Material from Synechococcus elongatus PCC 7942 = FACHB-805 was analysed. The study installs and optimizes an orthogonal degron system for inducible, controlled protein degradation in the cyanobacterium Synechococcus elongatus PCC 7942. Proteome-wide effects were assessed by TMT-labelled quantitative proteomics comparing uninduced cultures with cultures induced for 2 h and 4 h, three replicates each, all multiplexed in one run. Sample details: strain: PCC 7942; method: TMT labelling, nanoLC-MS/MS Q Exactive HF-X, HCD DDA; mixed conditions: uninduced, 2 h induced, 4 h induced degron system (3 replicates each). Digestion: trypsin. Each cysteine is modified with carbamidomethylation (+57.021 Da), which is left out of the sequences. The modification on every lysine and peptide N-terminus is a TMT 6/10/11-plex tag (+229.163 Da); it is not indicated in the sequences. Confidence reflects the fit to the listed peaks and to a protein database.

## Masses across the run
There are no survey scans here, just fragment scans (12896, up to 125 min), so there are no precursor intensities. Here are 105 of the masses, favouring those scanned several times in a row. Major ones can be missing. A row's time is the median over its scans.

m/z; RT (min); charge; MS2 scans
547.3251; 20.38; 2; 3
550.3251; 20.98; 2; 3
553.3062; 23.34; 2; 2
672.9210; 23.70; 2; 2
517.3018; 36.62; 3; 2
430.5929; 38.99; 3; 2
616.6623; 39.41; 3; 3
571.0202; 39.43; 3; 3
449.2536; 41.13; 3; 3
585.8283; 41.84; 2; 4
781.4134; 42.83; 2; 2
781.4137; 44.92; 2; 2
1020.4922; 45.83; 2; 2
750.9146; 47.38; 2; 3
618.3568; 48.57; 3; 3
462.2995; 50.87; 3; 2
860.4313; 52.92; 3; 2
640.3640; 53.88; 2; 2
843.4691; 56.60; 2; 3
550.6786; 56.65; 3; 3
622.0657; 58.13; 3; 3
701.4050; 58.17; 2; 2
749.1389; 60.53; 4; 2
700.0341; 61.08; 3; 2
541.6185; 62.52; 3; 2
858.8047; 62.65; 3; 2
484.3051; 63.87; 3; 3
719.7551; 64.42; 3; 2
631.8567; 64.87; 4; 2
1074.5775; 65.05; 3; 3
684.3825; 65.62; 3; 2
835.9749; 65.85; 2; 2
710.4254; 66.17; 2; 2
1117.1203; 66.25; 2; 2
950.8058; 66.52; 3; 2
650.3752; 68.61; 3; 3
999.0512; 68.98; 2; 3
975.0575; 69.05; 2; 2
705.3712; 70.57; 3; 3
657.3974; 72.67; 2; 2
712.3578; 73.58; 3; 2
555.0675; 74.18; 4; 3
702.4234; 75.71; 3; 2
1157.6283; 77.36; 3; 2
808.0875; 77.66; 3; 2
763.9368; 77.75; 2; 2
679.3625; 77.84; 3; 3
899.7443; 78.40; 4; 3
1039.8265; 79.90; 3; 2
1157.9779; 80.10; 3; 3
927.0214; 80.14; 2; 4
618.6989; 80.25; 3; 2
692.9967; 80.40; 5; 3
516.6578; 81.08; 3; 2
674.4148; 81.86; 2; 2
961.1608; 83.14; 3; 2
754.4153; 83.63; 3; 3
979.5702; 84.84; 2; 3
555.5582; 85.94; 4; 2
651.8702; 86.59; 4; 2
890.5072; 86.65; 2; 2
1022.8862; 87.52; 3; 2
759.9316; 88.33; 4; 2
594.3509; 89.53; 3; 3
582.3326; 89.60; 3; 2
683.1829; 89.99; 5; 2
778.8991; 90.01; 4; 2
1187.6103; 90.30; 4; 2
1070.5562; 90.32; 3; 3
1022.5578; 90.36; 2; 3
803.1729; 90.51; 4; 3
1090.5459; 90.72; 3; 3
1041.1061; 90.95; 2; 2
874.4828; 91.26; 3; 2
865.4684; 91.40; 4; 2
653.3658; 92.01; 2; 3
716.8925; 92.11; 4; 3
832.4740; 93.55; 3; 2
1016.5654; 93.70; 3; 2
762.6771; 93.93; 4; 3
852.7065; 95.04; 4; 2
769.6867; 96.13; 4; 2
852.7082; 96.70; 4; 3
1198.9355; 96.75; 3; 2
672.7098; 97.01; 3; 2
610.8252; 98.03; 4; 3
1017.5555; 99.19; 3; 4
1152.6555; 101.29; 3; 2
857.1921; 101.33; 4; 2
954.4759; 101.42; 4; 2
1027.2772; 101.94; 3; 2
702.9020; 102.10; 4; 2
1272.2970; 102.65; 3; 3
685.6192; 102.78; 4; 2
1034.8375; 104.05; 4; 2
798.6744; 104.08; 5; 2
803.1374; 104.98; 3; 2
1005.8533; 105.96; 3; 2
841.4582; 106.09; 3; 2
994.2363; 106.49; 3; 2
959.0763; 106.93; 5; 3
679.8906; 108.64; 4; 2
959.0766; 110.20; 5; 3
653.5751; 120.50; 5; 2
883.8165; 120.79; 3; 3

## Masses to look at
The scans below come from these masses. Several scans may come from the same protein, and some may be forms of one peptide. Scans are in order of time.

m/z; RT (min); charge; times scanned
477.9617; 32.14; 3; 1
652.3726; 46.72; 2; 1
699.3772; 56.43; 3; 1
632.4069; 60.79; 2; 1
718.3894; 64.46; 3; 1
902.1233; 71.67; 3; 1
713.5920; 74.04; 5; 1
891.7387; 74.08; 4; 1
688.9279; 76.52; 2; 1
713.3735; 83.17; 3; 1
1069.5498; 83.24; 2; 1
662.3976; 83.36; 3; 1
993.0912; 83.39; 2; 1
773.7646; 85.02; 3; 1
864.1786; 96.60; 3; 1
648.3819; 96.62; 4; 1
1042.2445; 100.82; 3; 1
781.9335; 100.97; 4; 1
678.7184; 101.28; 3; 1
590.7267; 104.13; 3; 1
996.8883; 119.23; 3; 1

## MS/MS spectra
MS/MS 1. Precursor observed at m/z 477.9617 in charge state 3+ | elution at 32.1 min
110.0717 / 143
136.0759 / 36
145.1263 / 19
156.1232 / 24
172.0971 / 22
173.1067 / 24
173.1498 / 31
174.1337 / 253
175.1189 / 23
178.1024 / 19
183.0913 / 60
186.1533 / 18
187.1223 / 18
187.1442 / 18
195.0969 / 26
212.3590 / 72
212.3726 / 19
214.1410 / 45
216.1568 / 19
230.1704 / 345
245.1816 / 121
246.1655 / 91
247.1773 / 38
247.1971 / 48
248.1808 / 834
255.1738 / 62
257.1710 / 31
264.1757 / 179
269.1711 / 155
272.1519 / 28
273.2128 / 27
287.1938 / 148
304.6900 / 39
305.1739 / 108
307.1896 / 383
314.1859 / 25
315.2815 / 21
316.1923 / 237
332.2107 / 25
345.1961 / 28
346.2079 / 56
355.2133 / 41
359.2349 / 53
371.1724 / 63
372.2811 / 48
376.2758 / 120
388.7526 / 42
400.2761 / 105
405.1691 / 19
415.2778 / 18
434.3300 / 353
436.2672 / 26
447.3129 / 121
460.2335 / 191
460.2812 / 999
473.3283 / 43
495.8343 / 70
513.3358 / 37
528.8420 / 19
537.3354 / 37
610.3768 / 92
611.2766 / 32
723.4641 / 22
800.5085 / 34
Candidate sequences: {"GIHATIYAK": "99%"}
Protein: N-acetyl-gamma-glutamyl-phosphate reductase (argC, Q31NA6)
Fragment assignments:
376.28: y1
447.31: y2
610.38: y3
723.46: y4
287.19: b1
400.28: b2
537.34: b3
269.17: b3^2
304.69: b4^2
355.21: b5^2
346.21: b5-H2O^2
372.28: a2
110.07: imm. H
136.08: imm. Y
230.17: intact tag

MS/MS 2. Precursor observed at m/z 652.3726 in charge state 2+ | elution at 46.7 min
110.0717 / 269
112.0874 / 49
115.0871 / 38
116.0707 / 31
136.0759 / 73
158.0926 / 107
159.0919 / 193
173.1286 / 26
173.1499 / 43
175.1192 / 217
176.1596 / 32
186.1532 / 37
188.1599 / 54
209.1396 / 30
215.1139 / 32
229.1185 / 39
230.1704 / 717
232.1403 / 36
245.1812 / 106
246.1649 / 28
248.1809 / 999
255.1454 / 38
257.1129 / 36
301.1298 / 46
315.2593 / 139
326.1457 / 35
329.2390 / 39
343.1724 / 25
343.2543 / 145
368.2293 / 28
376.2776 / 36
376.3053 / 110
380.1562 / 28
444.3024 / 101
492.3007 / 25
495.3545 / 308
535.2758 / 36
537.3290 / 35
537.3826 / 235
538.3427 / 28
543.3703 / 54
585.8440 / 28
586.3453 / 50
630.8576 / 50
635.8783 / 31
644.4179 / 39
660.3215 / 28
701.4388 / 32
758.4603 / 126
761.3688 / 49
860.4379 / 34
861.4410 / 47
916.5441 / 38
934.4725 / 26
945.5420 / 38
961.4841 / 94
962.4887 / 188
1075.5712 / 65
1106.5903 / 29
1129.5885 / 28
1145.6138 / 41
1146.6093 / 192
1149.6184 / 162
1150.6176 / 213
Candidate sequences: {"ITVTGGWQGR": "99%"}
Protein: YdbS-like PH domain-containing protein (Synpcc7942_1616, Q31MS3)
Fragment assignments:
175.12: y1
232.14: y2
660.32: y6
761.37: y7
860.44: y8
961.48: y9
343.25: b1
444.30: b2
543.37: b3
644.42: b4
701.44: b5
758.46: b6
158.09: y1-NH3
215.11: y2-NH3
343.17: y3-NH3
315.26: a1
301.13: internal GGW
112.09: imm. R-NH3
159.09: imm. W
230.17: intact tag

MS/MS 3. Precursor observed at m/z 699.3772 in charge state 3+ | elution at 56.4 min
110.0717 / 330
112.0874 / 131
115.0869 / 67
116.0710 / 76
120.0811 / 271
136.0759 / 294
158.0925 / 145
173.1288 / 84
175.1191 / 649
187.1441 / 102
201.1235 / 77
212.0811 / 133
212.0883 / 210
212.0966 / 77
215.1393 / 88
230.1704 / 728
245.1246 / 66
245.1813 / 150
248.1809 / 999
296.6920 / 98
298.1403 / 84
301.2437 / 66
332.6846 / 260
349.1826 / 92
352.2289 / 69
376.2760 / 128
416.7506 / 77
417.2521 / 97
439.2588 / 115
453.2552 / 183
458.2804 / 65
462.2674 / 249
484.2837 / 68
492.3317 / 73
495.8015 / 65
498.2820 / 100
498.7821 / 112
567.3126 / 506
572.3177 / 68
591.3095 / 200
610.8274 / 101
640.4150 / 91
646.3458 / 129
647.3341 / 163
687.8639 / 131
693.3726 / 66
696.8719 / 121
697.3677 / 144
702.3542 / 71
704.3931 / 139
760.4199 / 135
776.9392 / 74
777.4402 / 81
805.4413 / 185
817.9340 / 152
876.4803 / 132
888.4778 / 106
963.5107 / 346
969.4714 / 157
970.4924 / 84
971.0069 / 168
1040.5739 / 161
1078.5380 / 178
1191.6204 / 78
Candidate sequences: {"YRDLQLDSATIELSSR": "99%"}
Protein: Response regulator receiver domain protein (CheY-like) (Synpcc7942_1802, Q31M87)
Fragment assignments:
175.12: y1
349.18: y3
462.27: y4
591.31: y5
704.39: y6
805.44: y7
876.48: y8
963.51: y9
1078.54: y10
1191.62: y11
332.68: b3^2
777.44: b4
453.26: b5^2
567.31: b7^2
610.83: b8^2
646.35: b9^2
696.87: b10^2
817.93: b12^2
158.09: y1-NH3
245.12: y2-NH3
647.33: b3-NH3
760.42: b4-NH3
888.48: b5-NH3
687.86: b10-H2O^2
693.37: prec-H2O^3
173.13: internal LS-CO
187.14: internal TI-CO
201.12: internal LS
215.14: internal TI
112.09: imm. R-NH3
136.08: imm. Y
230.17: intact tag
697.37: b10^2 M+1

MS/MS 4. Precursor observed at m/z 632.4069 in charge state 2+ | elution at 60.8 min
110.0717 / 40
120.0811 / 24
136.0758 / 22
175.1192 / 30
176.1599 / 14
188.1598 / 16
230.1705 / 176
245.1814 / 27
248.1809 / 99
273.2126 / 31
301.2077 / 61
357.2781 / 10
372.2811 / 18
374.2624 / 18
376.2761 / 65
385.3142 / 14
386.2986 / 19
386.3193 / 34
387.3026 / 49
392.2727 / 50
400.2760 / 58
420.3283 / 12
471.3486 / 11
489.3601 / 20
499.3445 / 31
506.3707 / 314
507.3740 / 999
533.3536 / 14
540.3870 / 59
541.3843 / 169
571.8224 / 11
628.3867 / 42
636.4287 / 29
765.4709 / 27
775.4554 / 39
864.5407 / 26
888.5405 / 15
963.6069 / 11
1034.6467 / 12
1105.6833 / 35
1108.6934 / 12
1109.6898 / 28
Candidate sequences: {"AVVEFIK": "99%"}
Protein: YdbS-like PH domain-containing protein (Synpcc7942_1616, Q31MS3)
Fragment assignments:
376.28: y1
489.36: y2
636.43: y3
765.47: y4
864.54: y5
963.61: y6
301.21: b1
400.28: b2
499.34: b3
628.39: b4
775.46: b5
888.54: b6
273.21: a1
372.28: a2
471.35: a3
120.08: imm. F
230.17: intact tag

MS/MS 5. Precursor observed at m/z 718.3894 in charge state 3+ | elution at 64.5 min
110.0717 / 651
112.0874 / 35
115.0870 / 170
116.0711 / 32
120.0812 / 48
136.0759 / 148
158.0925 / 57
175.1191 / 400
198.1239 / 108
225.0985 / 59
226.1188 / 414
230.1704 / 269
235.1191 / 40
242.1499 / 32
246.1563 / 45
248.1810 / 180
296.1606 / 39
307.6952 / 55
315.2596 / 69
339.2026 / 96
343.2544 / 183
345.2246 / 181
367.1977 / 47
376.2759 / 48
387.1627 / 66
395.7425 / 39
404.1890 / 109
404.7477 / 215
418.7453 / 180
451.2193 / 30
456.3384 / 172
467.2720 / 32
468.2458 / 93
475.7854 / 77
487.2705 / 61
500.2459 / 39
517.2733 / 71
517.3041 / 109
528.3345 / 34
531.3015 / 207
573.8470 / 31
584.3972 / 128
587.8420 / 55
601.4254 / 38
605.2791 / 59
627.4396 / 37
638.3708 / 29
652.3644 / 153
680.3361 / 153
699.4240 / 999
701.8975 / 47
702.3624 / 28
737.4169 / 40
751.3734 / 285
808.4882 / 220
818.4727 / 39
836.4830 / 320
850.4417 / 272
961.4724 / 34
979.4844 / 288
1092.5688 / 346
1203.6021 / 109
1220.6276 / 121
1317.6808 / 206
Candidate sequences: {"LLQDHPQLEVAYLGGDR": "99%"}
Protein: N-acetyl-gamma-glutamyl-phosphate reductase (argC, Q31NA6)
Fragment assignments:
175.12: y1
404.19: y4
517.27: y5
680.34: y6
751.37: y7
850.44: y8
979.48: y9
1092.57: y10
1220.63: y11
1317.68: y12
343.25: b1
456.34: b2
584.40: b3
699.42: b4
836.48: b5
418.75: b5^2
467.27: b6^2
531.30: b7^2
587.84: b8^2
652.36: b9^2
701.90: b10^2
737.42: b11^2
158.09: y1-NH3
387.16: y4-NH3
500.25: y5-NH3
961.47: y9-H2O
1203.60: y11-NH3
818.47: b5-H2O
315.26: a1
808.49: a5
198.12: internal PQ-CO
226.12: internal PQ
235.12: internal HP
242.15: internal LQ
339.20: internal PQL
468.25: internal PQLE
110.07: imm. H
112.09: imm. R-NH3
136.08: imm. Y
230.17: intact tag

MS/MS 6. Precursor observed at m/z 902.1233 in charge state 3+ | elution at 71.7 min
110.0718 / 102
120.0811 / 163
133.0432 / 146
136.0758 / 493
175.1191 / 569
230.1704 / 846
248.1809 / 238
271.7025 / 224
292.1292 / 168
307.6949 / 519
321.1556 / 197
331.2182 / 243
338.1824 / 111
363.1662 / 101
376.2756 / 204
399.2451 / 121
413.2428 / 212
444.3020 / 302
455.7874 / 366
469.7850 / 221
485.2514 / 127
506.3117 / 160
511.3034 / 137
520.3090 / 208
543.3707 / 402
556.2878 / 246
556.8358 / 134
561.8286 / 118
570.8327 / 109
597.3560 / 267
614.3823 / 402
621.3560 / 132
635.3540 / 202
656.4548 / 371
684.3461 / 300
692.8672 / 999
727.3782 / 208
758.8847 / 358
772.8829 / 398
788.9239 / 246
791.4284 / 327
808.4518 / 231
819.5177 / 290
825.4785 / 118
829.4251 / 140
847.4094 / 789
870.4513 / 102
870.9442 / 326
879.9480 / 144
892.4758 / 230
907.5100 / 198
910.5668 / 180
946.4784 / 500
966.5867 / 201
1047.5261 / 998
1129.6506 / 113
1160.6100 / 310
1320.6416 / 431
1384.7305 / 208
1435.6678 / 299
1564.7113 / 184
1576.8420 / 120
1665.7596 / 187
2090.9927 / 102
Candidate sequences: {"LRDPNLTTEDCLTVYQAFYR": "99%"}
Protein: N-acetyl-gamma-glutamyl-phosphate reductase (argC, Q31NA6)
Fragment assignments:
175.12: y1
338.18: y2
485.25: y3
556.29: y4
684.35: y5
847.41: y6
946.48: y7
1047.53: y8
1160.61: y9
1320.64: y10
1435.67: y11
1564.71: y12
1665.76: y13
2090.99: y17
614.38: b3
307.69: b3^2
825.48: b5
413.24: b5^2
469.79: b6^2
520.31: b7^2
570.83: b8^2
635.35: b9^2
1384.73: b10
692.87: b10^2
772.88: b11^2
829.43: b12^2
879.95: b13^2
321.16: y2-NH3
597.36: b3-NH3
808.45: b5-NH3
511.30: b7-H2O^2
561.83: b8-H2O^2
870.94: b13-H2O^2
292.13: internal YQ
363.17: internal YQA
120.08: imm. F
133.04: imm. C(cam)
136.08: imm. Y
230.17: intact tag

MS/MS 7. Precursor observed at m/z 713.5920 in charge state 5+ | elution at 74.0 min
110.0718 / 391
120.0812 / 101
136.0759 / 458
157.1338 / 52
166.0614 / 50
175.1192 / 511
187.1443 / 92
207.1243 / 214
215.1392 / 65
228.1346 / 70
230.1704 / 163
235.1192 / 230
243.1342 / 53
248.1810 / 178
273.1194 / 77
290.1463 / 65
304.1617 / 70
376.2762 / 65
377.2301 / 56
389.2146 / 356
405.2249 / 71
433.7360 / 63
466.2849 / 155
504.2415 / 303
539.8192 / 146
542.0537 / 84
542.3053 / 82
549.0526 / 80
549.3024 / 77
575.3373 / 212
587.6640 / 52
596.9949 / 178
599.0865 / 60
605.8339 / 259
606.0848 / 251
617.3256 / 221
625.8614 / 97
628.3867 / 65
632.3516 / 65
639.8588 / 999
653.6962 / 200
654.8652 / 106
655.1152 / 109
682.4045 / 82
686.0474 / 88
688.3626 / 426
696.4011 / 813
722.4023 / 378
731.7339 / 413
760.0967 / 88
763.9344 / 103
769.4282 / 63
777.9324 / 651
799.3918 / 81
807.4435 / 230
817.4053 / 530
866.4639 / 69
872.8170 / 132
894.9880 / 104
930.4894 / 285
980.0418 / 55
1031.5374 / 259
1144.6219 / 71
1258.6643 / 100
Candidate sequences: {"SAGKEFAELYPHLGPHLNLTIEAIDVDR": "99%"}
Protein: N-acetyl-gamma-glutamyl-phosphate reductase (argC, Q31NA6)
Fragment assignments:
175.12: y1
290.15: y2
389.21: y3
504.24: y4
617.33: y5
688.36: y6
817.41: y7
930.49: y8
1031.54: y9
1144.62: y10
1258.66: y11
466.28: b5^2
539.82: b6^2
575.34: b7^2
639.86: b8^2
696.40: b9^2
777.93: b10^2
894.99: b12^2
596.99: b12^3
980.04: b14^2
653.70: b14^3
686.05: b15^3
731.73: b16^3
769.43: b17^3
807.44: b18^3
273.12: y2-NH3
799.39: y7-H2O
187.14: internal LT-CO
207.12: internal PH-CO
215.14: internal LT
228.13: internal LN
235.12: internal PH
243.13: internal EL
405.22: internal PHLG
110.07: imm. H
120.08: imm. F
136.08: imm. Y
230.17: intact tag

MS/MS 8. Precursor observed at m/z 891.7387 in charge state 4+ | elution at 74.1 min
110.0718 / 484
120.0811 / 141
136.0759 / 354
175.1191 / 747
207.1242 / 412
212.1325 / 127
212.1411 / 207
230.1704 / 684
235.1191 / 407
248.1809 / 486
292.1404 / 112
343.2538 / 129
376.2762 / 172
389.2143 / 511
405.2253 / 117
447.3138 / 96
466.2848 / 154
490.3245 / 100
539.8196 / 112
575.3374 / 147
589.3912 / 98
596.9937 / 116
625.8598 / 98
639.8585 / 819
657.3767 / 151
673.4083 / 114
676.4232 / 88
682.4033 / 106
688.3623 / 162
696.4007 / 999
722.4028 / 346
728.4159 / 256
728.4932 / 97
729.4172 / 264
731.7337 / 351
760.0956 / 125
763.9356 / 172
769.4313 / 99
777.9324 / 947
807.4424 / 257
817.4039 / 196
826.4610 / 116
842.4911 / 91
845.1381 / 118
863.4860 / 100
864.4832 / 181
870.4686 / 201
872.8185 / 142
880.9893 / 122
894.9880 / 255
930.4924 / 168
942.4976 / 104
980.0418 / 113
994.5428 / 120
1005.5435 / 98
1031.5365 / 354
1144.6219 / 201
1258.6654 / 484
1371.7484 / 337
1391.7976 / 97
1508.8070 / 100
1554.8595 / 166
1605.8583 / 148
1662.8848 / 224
Same neutral mass as scan 7, at another charge and at about the same time. The peaks in common include that scan's y1, y3, y6, y7, y8, y9, y10 and y11.
Candidate sequences: {"SAGKEFAELYPHLGPHLNLTIEAIDVDR": "99%"}
Protein: N-acetyl-gamma-glutamyl-phosphate reductase (argC, Q31NA6)
Fragment assignments:
175.12: y1
389.21: y3
688.36: y6
817.40: y7
930.49: y8
1031.54: y9
1144.62: y10
1258.67: y11
1371.75: y12
1508.81: y13
1605.86: y14
1662.88: y15
1005.54: y18^2
466.28: b5^2
539.82: b6^2
575.34: b7^2
639.86: b8^2
1391.80: b9
696.40: b9^2
1554.86: b10
777.93: b10^2
826.46: b11^2
894.99: b12^2
596.99: b12^3
980.04: b14^2
731.73: b16^3
769.43: b17^3
807.44: b18^3
845.14: b19^3
207.12: internal PH-CO
235.12: internal PH
292.14: internal GPH
405.23: internal PHLG
110.07: imm. H
120.08: imm. F
136.08: imm. Y
230.17: intact tag
Further peaks fit a co-eluting peptide: IFVSIYGTPEAK/2 at m/z 892.02, with y1 376.28, y2 447.31, b2 490.32, b3 589.39, y4 673.41, b4 676.42, y7 994.54

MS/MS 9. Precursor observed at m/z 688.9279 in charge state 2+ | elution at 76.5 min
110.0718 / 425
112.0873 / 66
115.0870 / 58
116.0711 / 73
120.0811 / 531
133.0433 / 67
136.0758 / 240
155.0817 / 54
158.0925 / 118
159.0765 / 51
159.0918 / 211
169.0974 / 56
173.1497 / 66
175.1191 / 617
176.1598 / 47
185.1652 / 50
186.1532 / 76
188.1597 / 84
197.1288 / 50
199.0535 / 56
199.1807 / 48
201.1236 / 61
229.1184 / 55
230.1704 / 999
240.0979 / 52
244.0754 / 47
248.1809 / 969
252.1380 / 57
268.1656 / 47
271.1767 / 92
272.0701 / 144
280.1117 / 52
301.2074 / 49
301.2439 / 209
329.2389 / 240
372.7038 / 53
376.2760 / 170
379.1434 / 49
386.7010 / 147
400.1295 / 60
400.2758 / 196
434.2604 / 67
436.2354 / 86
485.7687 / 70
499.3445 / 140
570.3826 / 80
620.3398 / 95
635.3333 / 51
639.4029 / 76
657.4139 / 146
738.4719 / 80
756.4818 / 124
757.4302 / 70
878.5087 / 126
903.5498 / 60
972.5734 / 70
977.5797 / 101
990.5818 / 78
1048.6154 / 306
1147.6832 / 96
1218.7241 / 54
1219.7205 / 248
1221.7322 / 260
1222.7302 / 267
Candidate sequences: {"VAVASVFSVIR": "99%"}
Protein: Penicillin V acylase. Cysteine peptidase. MEROPS family C59 (Synpcc7942_2150, Q31L89)
Fragment assignments:
175.12: y1
878.51: y8
977.58: y9
1048.62: y10
329.24: b1
400.28: b2
499.34: b3
570.38: b4
657.41: b5
756.48: b6
903.55: b7
990.58: b8
158.09: y1-NH3
271.18: y2-NH3
639.40: b5-H2O
738.47: b6-H2O
972.57: b8-H2O
301.24: a1
112.09: imm. R-NH3
120.08: imm. F
230.17: intact tag

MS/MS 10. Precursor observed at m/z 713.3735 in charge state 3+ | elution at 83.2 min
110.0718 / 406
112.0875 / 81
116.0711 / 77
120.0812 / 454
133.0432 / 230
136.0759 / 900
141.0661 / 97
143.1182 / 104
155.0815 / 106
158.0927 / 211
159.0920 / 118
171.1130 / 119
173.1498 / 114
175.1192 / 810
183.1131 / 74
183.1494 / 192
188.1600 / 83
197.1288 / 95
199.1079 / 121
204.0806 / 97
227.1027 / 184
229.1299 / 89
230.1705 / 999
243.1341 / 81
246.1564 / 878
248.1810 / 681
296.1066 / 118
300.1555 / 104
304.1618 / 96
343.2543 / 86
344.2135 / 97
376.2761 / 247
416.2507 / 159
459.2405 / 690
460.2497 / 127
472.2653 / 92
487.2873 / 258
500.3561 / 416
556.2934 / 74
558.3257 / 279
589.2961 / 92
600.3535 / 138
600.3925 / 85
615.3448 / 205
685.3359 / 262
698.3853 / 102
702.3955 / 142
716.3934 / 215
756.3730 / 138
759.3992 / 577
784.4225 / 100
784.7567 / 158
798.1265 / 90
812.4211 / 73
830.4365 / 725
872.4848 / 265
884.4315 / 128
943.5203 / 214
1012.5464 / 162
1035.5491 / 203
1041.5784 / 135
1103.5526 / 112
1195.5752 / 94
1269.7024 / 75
Candidate sequences: {"WAAGTNLCYLGLEVDAR": "99%"}
Protein: N-acetyl-gamma-glutamyl-phosphate reductase (argC, Q31NA6)
Fragment assignments:
175.12: y1
246.16: y2
460.25: y4
589.30: y5
759.40: y7
872.48: y8
1035.55: y9
1195.58: y10
416.25: b1
487.29: b2
558.33: b3
615.34: b4
716.39: b5
830.44: b6
943.52: b7
1103.55: b8
158.09: y1-NH3
229.13: y2-NH3
698.39: b5-H2O
812.42: b6-H2O
143.12: internal LG-CO
171.11: internal LG
243.13: internal LE
300.16: internal GLE
112.09: imm. R-NH3
133.04: imm. C(cam)
136.08: imm. Y
159.09: imm. W
230.17: intact tag

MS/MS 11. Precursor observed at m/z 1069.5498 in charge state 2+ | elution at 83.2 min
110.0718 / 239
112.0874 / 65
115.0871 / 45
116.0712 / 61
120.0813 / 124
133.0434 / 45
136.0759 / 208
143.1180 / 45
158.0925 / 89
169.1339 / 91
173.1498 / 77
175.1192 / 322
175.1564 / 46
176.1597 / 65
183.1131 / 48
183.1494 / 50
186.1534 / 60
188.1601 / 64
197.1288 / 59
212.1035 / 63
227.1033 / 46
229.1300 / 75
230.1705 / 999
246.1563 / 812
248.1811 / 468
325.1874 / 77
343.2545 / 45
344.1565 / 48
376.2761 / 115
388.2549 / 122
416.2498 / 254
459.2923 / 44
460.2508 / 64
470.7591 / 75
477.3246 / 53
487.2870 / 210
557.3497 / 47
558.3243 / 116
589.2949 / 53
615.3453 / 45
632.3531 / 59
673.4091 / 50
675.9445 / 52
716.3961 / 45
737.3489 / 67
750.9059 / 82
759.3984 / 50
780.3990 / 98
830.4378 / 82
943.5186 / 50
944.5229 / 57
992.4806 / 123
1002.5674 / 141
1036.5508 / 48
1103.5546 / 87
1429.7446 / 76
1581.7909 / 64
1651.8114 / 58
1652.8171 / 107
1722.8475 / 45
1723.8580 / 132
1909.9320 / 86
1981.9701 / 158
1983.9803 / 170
The same neutral mass as scan 10, in a different charge state and at about the same time. The peaks in common include that scan's b6, b7, b8, y1, y2, y4, y5 and y7.
Candidate sequences: {"WAAGTNLCYLGLEVDAR": "99%"}
Protein: N-acetyl-gamma-glutamyl-phosphate reductase (argC, Q31NA6)
Fragment assignments:
175.12: y1
246.16: y2
460.25: y4
589.29: y5
759.40: y7
1651.81: y15
1722.85: y16
416.25: b1
487.29: b2
558.32: b3
615.35: b4
716.40: b5
830.44: b6
943.52: b7
1103.55: b8
158.09: y1-NH3
229.13: y2-NH3
344.16: y3-NH3
388.25: a1
459.29: a2
112.09: imm. R-NH3
133.04: imm. C(cam)
136.08: imm. Y
230.17: intact tag
944.52: b7 M+1
1652.82: y15 M+1

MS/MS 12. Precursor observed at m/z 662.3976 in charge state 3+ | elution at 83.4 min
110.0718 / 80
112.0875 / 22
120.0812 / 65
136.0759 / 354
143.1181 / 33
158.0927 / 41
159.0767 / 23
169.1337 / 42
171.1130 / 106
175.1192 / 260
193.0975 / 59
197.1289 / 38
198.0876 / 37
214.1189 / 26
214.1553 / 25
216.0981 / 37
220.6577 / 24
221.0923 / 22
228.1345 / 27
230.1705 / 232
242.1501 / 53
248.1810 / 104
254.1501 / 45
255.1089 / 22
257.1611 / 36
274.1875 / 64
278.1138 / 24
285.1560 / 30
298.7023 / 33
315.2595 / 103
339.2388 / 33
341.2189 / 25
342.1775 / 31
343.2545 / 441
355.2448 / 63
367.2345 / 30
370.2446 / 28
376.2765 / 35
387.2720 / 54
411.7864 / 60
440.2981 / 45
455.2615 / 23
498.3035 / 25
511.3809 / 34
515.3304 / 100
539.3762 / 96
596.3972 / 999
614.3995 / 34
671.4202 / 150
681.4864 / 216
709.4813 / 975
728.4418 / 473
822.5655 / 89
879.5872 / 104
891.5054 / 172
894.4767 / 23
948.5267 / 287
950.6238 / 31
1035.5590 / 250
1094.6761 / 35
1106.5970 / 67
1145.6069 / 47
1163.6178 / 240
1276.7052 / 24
Candidate sequences: {"LPVGIIGASGYGGVQLVR": "99%"}
Protein: N-acetyl-gamma-glutamyl-phosphate reductase (argC, Q31NA6)
Fragment assignments:
175.12: y1
274.19: y2
387.27: y3
515.33: y4
614.40: y5
671.42: y6
728.44: y7
891.51: y8
948.53: y9
1035.56: y10
1106.60: y11
1163.62: y12
1276.71: y13
343.25: b1
539.38: b3
596.40: b4
709.48: b5
822.57: b6
879.59: b7
950.62: b8
1094.68: b10
158.09: y1-NH3
257.16: y2-NH3
370.24: y3-NH3
498.30: y4-NH3
1145.61: y12-H2O
315.26: a1
511.38: a3
681.49: a5
143.12: internal GI-CO
159.08: internal AS
169.13: internal PV-CO
171.11: internal GI
193.10: internal GY-CO
197.13: internal PV
198.09: internal GAS-H2O
214.12: internal GGV
214.16: internal QL-CO
216.10: internal GAS
221.09: internal GY
228.13: internal VQ
242.15: internal QL
254.15: internal PVG
278.11: internal GYG
285.16: internal GVQ
341.22: internal VQL
342.18: internal GGVQ
367.23: internal PVGI
112.09: imm. R-NH3
136.08: imm. Y
230.17: intact tag

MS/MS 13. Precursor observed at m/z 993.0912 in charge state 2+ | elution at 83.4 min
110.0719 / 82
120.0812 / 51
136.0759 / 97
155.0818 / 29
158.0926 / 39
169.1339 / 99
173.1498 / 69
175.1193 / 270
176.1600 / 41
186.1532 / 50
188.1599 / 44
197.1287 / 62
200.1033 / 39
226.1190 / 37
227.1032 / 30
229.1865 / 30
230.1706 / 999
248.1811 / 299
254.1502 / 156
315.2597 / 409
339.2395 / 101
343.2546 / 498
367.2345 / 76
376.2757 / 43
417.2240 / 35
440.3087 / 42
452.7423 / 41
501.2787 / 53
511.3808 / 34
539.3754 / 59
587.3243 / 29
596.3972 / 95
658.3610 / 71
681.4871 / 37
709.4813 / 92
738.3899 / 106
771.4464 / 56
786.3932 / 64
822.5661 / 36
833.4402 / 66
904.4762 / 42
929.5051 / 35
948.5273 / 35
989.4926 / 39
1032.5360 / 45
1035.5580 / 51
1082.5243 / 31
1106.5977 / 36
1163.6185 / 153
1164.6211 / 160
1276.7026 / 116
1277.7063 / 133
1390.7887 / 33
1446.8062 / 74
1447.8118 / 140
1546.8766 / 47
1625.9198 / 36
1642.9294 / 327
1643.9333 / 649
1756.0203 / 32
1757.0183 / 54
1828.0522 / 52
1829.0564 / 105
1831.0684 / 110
The same neutral mass as scan 12, at another charge and at about the same time. Recurring here: that scan's b5, b6, y1, y9, y10, y11, y12 and y13.
Candidate sequences: {"LPVGIIGASGYGGVQLVR": "99%"}
Protein: N-acetyl-gamma-glutamyl-phosphate reductase (argC, Q31NA6)
Fragment assignments:
175.12: y1
948.53: y9
1035.56: y10
1106.60: y11
1163.62: y12
1276.70: y13
1446.81: y15
1642.93: y17
343.25: b1
440.31: b2
539.38: b3
596.40: b4
709.48: b5
822.57: b6
158.09: y1-NH3
315.26: a1
511.38: a3
681.49: a5
254.15: internal PVG
367.23: internal PVGI
136.08: imm. Y
230.17: intact tag
1164.62: y12 M+1
1277.71: y13 M+1

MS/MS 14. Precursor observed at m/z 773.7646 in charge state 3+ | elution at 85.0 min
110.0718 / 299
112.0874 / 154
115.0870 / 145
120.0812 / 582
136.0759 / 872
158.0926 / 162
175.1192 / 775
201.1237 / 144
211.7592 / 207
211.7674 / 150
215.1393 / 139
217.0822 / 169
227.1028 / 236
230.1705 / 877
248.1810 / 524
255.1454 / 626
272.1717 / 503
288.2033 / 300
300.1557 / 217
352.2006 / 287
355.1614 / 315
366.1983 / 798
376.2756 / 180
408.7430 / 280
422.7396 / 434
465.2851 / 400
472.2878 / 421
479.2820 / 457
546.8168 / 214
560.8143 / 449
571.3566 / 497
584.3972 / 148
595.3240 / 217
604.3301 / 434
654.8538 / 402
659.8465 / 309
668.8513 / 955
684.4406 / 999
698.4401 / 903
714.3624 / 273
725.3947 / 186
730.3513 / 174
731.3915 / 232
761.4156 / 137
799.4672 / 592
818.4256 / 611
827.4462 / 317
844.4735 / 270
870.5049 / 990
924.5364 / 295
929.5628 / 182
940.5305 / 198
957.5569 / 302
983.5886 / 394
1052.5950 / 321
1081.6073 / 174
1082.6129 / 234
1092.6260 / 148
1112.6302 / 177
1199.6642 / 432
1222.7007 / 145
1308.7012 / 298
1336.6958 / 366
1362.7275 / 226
Candidate sequences: {"ERSEIIYSEIADLVSIPR": "98%"}
Protein: YdbS-like PH domain-containing protein (Synpcc7942_1616, Q31MS3)
Fragment assignments:
175.12: y1
272.17: y2
472.29: y4
571.36: y5
684.44: y6
799.47: y7
870.50: y8
983.59: y9
1112.63: y10
1199.66: y11
1362.73: y12
731.39: b4
366.20: b4^2
844.47: b5
422.74: b5^2
957.56: b6
479.28: b6^2
560.81: b7^2
604.33: b8^2
1336.70: b9
668.85: b9^2
725.39: b10^2
818.43: b12^2
158.09: y1-NH3
255.15: y2-NH3
714.36: b4-NH3
827.45: b5-NH3
940.53: b6-NH3
595.32: b8-H2O^2
659.85: b9-H2O^2
929.56: a6
1308.70: a9
201.12: internal SI
217.08: internal SE
300.16: internal IAD
112.09: imm. R-NH3
136.08: imm. Y
230.17: intact tag

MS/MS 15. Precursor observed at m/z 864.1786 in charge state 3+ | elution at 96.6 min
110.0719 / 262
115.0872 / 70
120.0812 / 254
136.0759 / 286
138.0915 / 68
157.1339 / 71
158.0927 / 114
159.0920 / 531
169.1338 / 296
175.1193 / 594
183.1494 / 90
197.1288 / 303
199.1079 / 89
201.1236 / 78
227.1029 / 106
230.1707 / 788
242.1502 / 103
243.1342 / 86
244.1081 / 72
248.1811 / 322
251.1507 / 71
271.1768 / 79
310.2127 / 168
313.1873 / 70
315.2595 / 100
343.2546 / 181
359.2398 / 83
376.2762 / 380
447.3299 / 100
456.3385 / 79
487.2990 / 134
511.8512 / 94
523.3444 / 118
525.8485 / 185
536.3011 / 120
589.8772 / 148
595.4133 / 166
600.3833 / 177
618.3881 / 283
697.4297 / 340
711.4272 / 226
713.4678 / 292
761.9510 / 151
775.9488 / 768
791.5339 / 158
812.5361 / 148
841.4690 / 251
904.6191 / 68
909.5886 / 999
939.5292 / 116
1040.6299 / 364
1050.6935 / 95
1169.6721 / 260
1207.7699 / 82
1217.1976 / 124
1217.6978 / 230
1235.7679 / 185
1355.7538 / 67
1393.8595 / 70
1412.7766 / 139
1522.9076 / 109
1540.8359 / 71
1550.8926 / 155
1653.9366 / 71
Candidate sequences: {"LLRPVIEQGWEMPVLLQALR": "99%"}
Protein: HAD family hydrolase (Synpcc7942_0627, Q31QL0)
Fragment assignments:
175.12: y1
359.24: y3
487.30: y4
600.38: y5
713.47: y6
812.54: y7
909.59: y8
1040.63: y9
1169.67: y10
1355.75: y11
1412.78: y12
1540.84: y13
343.25: b1
456.34: b2
1050.69: b7
525.85: b7^2
589.88: b8^2
1235.77: b9
618.39: b9^2
711.43: b10^2
1550.89: b11
775.95: b11^2
841.47: b12^2
939.53: b14^2
158.09: y1-NH3
271.18: y2-NH3
595.41: b3-NH3
791.53: b5-NH3
904.62: b6-NH3
315.26: a1
1207.77: a9
169.13: internal PV-CO
197.13: internal PV
242.15: internal LQ
243.13: internal IE
244.11: internal GW
310.21: internal PVI
313.19: internal LQA
159.09: imm. W
230.17: intact tag

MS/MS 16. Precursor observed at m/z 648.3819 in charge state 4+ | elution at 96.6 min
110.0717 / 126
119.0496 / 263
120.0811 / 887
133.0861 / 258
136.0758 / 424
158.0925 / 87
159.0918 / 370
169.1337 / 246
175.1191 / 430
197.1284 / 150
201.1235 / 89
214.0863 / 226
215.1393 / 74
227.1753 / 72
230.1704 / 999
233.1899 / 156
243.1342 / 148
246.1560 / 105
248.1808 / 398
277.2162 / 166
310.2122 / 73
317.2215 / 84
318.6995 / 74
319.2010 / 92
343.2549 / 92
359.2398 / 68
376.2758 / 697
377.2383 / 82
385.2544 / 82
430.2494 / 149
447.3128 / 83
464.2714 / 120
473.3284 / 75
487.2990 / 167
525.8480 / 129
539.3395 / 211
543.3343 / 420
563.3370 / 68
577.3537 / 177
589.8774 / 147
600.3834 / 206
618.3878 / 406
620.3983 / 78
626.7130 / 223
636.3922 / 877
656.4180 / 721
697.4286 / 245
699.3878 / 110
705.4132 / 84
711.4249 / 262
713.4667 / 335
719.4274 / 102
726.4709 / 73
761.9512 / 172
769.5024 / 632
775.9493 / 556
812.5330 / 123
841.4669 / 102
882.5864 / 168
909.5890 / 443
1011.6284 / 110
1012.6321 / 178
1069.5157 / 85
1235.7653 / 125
The same neutral mass as scan 15, at another charge and at about the same time. The peaks in common include that scan's b12^2, y1, y3, y4, y5, y6, y7 and y8.
Candidate sequences: {"LLRPVIEQGWEMPVLLQALR": "99%"}
Protein: HAD family hydrolase (Synpcc7942_0627, Q31QL0)
Fragment assignments:
175.12: y1
359.24: y3
487.30: y4
600.38: y5
713.47: y6
812.53: y7
909.59: y8
343.25: b1
525.85: b7^2
589.88: b8^2
1235.77: b9
618.39: b9^2
711.42: b10^2
775.95: b11^2
841.47: b12^2
158.09: y1-NH3
310.21: internal PVI
159.09: imm. W
230.17: intact tag

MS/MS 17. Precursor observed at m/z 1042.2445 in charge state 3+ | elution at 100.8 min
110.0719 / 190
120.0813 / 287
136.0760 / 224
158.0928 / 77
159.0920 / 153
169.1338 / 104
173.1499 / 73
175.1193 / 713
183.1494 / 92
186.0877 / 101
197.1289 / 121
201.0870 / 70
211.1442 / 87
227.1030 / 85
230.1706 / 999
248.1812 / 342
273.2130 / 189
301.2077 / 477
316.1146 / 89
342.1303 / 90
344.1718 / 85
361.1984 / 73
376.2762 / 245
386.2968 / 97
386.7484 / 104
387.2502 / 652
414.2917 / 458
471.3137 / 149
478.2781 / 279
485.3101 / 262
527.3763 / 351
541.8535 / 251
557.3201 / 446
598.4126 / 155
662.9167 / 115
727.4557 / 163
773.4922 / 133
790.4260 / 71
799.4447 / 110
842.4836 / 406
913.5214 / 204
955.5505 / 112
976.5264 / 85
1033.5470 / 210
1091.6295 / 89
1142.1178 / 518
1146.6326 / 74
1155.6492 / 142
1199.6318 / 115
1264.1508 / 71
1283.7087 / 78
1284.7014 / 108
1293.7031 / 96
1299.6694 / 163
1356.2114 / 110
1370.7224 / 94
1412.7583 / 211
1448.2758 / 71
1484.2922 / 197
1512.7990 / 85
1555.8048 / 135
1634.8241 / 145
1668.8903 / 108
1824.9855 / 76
Candidate sequences: {"ALLAEDAEIQGVLGQGLFDRIEPVWR": "99%"}
Protein: Ester cyclase (Synpcc7942_0524, Q31QW3)
Fragment assignments:
175.12: y1
361.20: y2
557.32: y4
799.44: y6
955.55: y7
478.28: y7^2
1142.12: y20^2
1199.63: y21^2
1264.15: y22^2
1299.67: y23^2
1356.21: y24^2
1412.76: y25^2
301.21: b1
414.29: b2
527.38: b3
598.41: b4
727.46: b5
842.48: b6
913.52: b7
1155.65: b9
1283.71: b10
1284.70: b22^2
158.09: y1-NH3
344.17: y2-NH3
1370.72: y11-NH3
1555.80: y13-NH3
1668.89: y14-NH3
1824.99: y16-NH3
976.53: y17-H2O^2
273.21: a1
386.30: a2
169.13: internal PV-CO
186.09: internal QG
197.13: internal PV
201.09: internal AE
227.10: internal EP
316.11: internal AED
120.08: imm. F
159.09: imm. W
230.17: intact tag

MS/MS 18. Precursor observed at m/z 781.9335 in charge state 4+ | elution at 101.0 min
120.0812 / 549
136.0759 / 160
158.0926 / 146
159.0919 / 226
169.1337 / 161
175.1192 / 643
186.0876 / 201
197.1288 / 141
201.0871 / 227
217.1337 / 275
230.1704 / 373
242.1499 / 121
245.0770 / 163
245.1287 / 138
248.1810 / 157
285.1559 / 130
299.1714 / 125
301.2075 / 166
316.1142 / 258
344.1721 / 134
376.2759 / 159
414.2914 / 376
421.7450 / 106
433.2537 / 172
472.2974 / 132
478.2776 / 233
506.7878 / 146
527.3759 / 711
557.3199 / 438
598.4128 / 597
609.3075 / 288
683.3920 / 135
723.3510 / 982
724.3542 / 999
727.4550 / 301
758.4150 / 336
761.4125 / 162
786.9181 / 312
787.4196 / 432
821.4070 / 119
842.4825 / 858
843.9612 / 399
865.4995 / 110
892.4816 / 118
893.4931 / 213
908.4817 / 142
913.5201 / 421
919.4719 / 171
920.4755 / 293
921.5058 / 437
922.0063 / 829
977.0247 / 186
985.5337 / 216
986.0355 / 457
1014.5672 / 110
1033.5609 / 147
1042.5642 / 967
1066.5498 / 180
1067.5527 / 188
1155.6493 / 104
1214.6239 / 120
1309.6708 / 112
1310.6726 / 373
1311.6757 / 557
The same neutral mass as scan 17, at another charge and at about the same time. The peaks in common include that scan's b4, b5, b6, b7, b9, y1, y4 and y7^2.
Candidate sequences: {"ALLAEDAEIQGVLGQGLFDRIEPVWR": "99%"}
Protein: Ester cyclase (Synpcc7942_0524, Q31QW3)
Fragment assignments:
175.12: y1
557.32: y4
478.28: y7^2
758.42: y12^2
786.92: y13^2
921.51: y16^2
985.53: y17^2
301.21: b1
414.29: b2
527.38: b3
598.41: b4
727.46: b5
842.48: b6
913.52: b7
1042.56: b8
1155.65: b9
158.09: y1-NH3
344.17: y2-NH3
977.02: y17-NH3^2
1033.56: y18-NH3^2
1014.57: a8
169.13: internal PV-CO
186.09: internal QG
197.13: internal PV
201.09: internal AE
242.15: internal IQ
245.08: internal ED
285.16: internal QGV
299.17: internal IQG
316.11: internal AED
120.08: imm. F
159.09: imm. W
230.17: intact tag
787.42: y13^2 M+1
922.01: y16^2 M+1
986.04: y17^2 M+1

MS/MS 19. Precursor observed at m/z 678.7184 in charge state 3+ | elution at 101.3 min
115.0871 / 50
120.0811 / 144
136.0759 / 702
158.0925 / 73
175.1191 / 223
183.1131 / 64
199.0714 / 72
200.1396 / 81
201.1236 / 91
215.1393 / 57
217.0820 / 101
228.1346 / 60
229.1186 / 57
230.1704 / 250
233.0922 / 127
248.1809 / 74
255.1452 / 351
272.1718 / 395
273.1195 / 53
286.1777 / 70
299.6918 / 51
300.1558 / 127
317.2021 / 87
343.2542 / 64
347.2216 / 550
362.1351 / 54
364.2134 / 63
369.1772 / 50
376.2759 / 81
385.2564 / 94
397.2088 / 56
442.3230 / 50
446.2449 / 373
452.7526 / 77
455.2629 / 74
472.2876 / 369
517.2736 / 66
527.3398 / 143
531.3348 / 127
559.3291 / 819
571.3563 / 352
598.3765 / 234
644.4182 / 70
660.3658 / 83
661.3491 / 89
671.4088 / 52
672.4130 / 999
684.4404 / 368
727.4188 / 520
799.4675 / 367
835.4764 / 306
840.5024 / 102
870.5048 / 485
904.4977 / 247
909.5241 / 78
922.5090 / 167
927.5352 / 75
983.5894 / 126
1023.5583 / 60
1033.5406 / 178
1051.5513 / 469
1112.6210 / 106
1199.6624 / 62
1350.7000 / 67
Compared with scan 14, the neutral mass is about 285.14 Da lighter. The peaks in common include that scan's y4, y5, y6, y7, y8, y9, y10 and y11. Shifted by that mass: scan 14's b4 to 446.24 (b2 here), b5 to 559.33 (b3 here), b6 to 672.41 (b4 here), b9 to 1051.55 (b7 here).
Candidate sequences: {"SEIIYSEIADLVSIPR": "99%"}
Protein: YdbS-like PH domain-containing protein (Synpcc7942_1616, Q31MS3)
Fragment assignments:
175.12: y1
272.17: y2
385.26: y3
472.29: y4
571.36: y5
684.44: y6
799.47: y7
870.50: y8
983.59: y9
1112.62: y10
1199.66: y11
317.20: b1
446.24: b2
559.33: b3
672.41: b4
835.48: b5
922.51: b6
1051.55: b7
1350.70: b10
158.09: y1-NH3
255.15: y2-NH3
455.26: y4-NH3
228.13: y4-NH3^2
904.50: b6-H2O
1033.54: b7-H2O
531.33: a3
644.42: a4
1023.56: a7
183.11: internal SI-H2O
199.07: internal SE-H2O
201.12: internal SI
217.08: internal SE
229.12: internal DL
300.16: internal IAD
136.08: imm. Y
230.17: intact tag
Further peaks fit a co-eluting peptide: SPLAELSANLL/2 at m/z 678.90, with b3 527.34, b4 598.38, b5 727.42, b6 840.50, b7 927.54

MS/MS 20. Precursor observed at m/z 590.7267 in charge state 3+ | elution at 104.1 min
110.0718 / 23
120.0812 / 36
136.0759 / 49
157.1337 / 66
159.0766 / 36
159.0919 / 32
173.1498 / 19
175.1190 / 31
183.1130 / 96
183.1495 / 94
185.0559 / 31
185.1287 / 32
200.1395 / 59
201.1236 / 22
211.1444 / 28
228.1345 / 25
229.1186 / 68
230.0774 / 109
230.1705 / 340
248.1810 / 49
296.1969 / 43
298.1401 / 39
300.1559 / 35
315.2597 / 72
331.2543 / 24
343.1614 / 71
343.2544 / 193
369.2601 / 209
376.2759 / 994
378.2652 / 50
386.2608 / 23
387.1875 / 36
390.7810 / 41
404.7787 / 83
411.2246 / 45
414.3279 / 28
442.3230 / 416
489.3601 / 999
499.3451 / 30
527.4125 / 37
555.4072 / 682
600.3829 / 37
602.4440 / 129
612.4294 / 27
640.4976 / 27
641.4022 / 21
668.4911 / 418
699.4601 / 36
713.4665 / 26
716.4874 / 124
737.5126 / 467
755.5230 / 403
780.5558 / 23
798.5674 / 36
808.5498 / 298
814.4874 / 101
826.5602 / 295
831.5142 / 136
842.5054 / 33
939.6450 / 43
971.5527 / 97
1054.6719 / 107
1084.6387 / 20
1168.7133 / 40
Candidate sequences: {"IVLLSAIDNLIK": "90%"}
Protein: N-acetyl-gamma-glutamyl-phosphate reductase (argC, Q31NA6)
Fragment assignments:
376.28: y1
489.36: y2
602.44: y3
716.49: y4
831.51: y5
343.25: b1
442.32: b2
555.41: b3
668.49: b4
755.52: b5
826.56: b6
939.65: b7
1054.67: b8
1168.71: b9
699.46: y4-NH3
814.49: y5-NH3
737.51: b5-H2O
808.55: b6-H2O
315.26: a1
414.33: a2
527.41: a3
640.50: a4
798.57: a6
157.13: internal AI-CO
159.08: internal SA
183.11: internal LS-H2O
185.13: internal AI
200.14: internal NL-CO
201.12: internal LS
228.13: internal NL
229.12: internal ID
230.08: internal DN
300.16: internal AID
343.16: internal IDN
387.19: internal SAID
230.17: intact tag

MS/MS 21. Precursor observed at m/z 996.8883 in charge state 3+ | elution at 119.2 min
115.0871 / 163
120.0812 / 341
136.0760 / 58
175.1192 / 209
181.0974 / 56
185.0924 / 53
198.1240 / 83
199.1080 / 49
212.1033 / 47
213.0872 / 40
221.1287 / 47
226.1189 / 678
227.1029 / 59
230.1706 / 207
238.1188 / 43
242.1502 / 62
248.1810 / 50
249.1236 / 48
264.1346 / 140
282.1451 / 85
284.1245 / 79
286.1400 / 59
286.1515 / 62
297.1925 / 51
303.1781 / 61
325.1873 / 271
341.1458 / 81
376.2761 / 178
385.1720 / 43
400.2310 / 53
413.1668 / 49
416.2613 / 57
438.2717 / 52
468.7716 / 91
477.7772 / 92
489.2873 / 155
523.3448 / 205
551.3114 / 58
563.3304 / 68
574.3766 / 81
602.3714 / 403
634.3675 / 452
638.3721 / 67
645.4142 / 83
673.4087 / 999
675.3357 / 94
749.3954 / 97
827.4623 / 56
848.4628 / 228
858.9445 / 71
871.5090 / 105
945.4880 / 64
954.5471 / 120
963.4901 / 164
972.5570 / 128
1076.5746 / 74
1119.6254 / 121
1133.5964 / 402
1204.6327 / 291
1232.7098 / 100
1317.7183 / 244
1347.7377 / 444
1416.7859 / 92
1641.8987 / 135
Candidate sequences: {"GTTLAPTTFLDPQVLAGLDVDAFLQR": "90%"}
Protein: Prolyl 4-hydroxylase alpha subunit Fe(2+) 2OG dioxygenase domain-containing protein (Synpcc7942_1895, Q31LZ4)
Fragment assignments:
175.12: y1
303.18: y2
416.26: y3
563.33: y4
634.37: y5
749.40: y6
848.46: y7
963.49: y8
1076.57: y9
1133.60: y10
1204.63: y11
1317.72: y12
1416.79: y13
1641.90: y15
489.29: b3
602.37: b4
673.41: b5
871.51: b7
972.56: b8
1119.63: b9
1232.71: b10
1347.74: b11
286.15: y2-NH3
945.49: y8-H2O
954.55: b8-H2O
574.38: a4
645.41: a5
181.10: internal PT-H2O
185.09: internal DP-CO
198.12: internal PQ-CO
199.11: internal PT
213.09: internal DP
221.13: internal TF-CO
226.12: internal PQ
242.15: internal LQ
249.12: internal TF
286.14: internal GLD
325.19: internal PQV
341.15: internal DPQ
438.27: internal PQVL
675.34: internal PTTFLD
120.08: imm. F
230.17: intact tag

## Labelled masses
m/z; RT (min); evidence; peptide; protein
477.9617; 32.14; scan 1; GIHATIYAK; argC
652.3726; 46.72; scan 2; ITVTGGWQGR; YdbS-like PH domain-containing protein (Q31MS3)
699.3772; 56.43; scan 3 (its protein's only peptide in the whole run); YRDLQLDSATIELSSR; Response regulator receiver domain protein (CheY-like) (Q31M87) (rests on one peptide)
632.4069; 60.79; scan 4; AVVEFIK; YdbS-like PH domain-containing protein (Q31MS3)
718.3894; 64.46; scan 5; LLQDHPQLEVAYLGGDR; argC
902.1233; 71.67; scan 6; LRDPNLTTEDCLTVYQAFYR; argC
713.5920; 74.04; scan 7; SAGKEFAELYPHLGPHLNLTIEAIDVDR; argC
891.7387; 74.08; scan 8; SAGKEFAELYPHLGPHLNLTIEAIDVDR; argC
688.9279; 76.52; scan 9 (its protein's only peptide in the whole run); VAVASVFSVIR; Penicillin V acylase. Cysteine peptidase. MEROPS family C59 (Q31L89) (rests on one peptide)
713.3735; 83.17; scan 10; WAAGTNLCYLGLEVDAR; argC
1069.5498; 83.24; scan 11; WAAGTNLCYLGLEVDAR; argC
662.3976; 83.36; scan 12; LPVGIIGASGYGGVQLVR; argC
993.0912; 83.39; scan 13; LPVGIIGASGYGGVQLVR; argC
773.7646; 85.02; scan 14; ERSEIIYSEIADLVSIPR; YdbS-like PH domain-containing protein (Q31MS3)
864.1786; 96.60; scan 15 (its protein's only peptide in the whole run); LLRPVIEQGWEMPVLLQALR; HAD family hydrolase (Q31QL0) (rests on one peptide)
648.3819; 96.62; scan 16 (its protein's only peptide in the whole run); LLRPVIEQGWEMPVLLQALR; HAD family hydrolase (Q31QL0) (rests on one peptide)
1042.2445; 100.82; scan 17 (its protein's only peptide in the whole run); ALLAEDAEIQGVLGQGLFDRIEPVWR; Ester cyclase (Q31QW3) (rests on one peptide)
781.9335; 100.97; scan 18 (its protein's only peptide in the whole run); ALLAEDAEIQGVLGQGLFDRIEPVWR; Ester cyclase (Q31QW3) (rests on one peptide)
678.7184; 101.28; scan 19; SEIIYSEIADLVSIPR; YdbS-like PH domain-containing protein (Q31MS3)
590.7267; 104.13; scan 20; IVLLSAIDNLIK; argC
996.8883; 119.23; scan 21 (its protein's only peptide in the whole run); GTTLAPTTFLDPQVLAGLDVDAFLQR; Prolyl 4-hydroxylase alpha subunit Fe(2+) 2OG dioxygenase domain-containing protein (Q31LZ4) (rests on one peptide)

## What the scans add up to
- Scans 1, 5, 6, 7, 8, 10, 11, 12, 13 and 20: 7 peptides of N-acetyl-gamma-glutamyl-phosphate reductase (argC, Q31NA6). These scans cover residues 7-69, 246-274, 292-308 and 312-323 of its 352 residues.
- Scans 2, 4, 14 and 19: 4 peptides of YdbS-like PH domain-containing protein (Synpcc7942_1616, Q31MS3). These scans cover residues 53-80 and 108-114 of its 128 residues.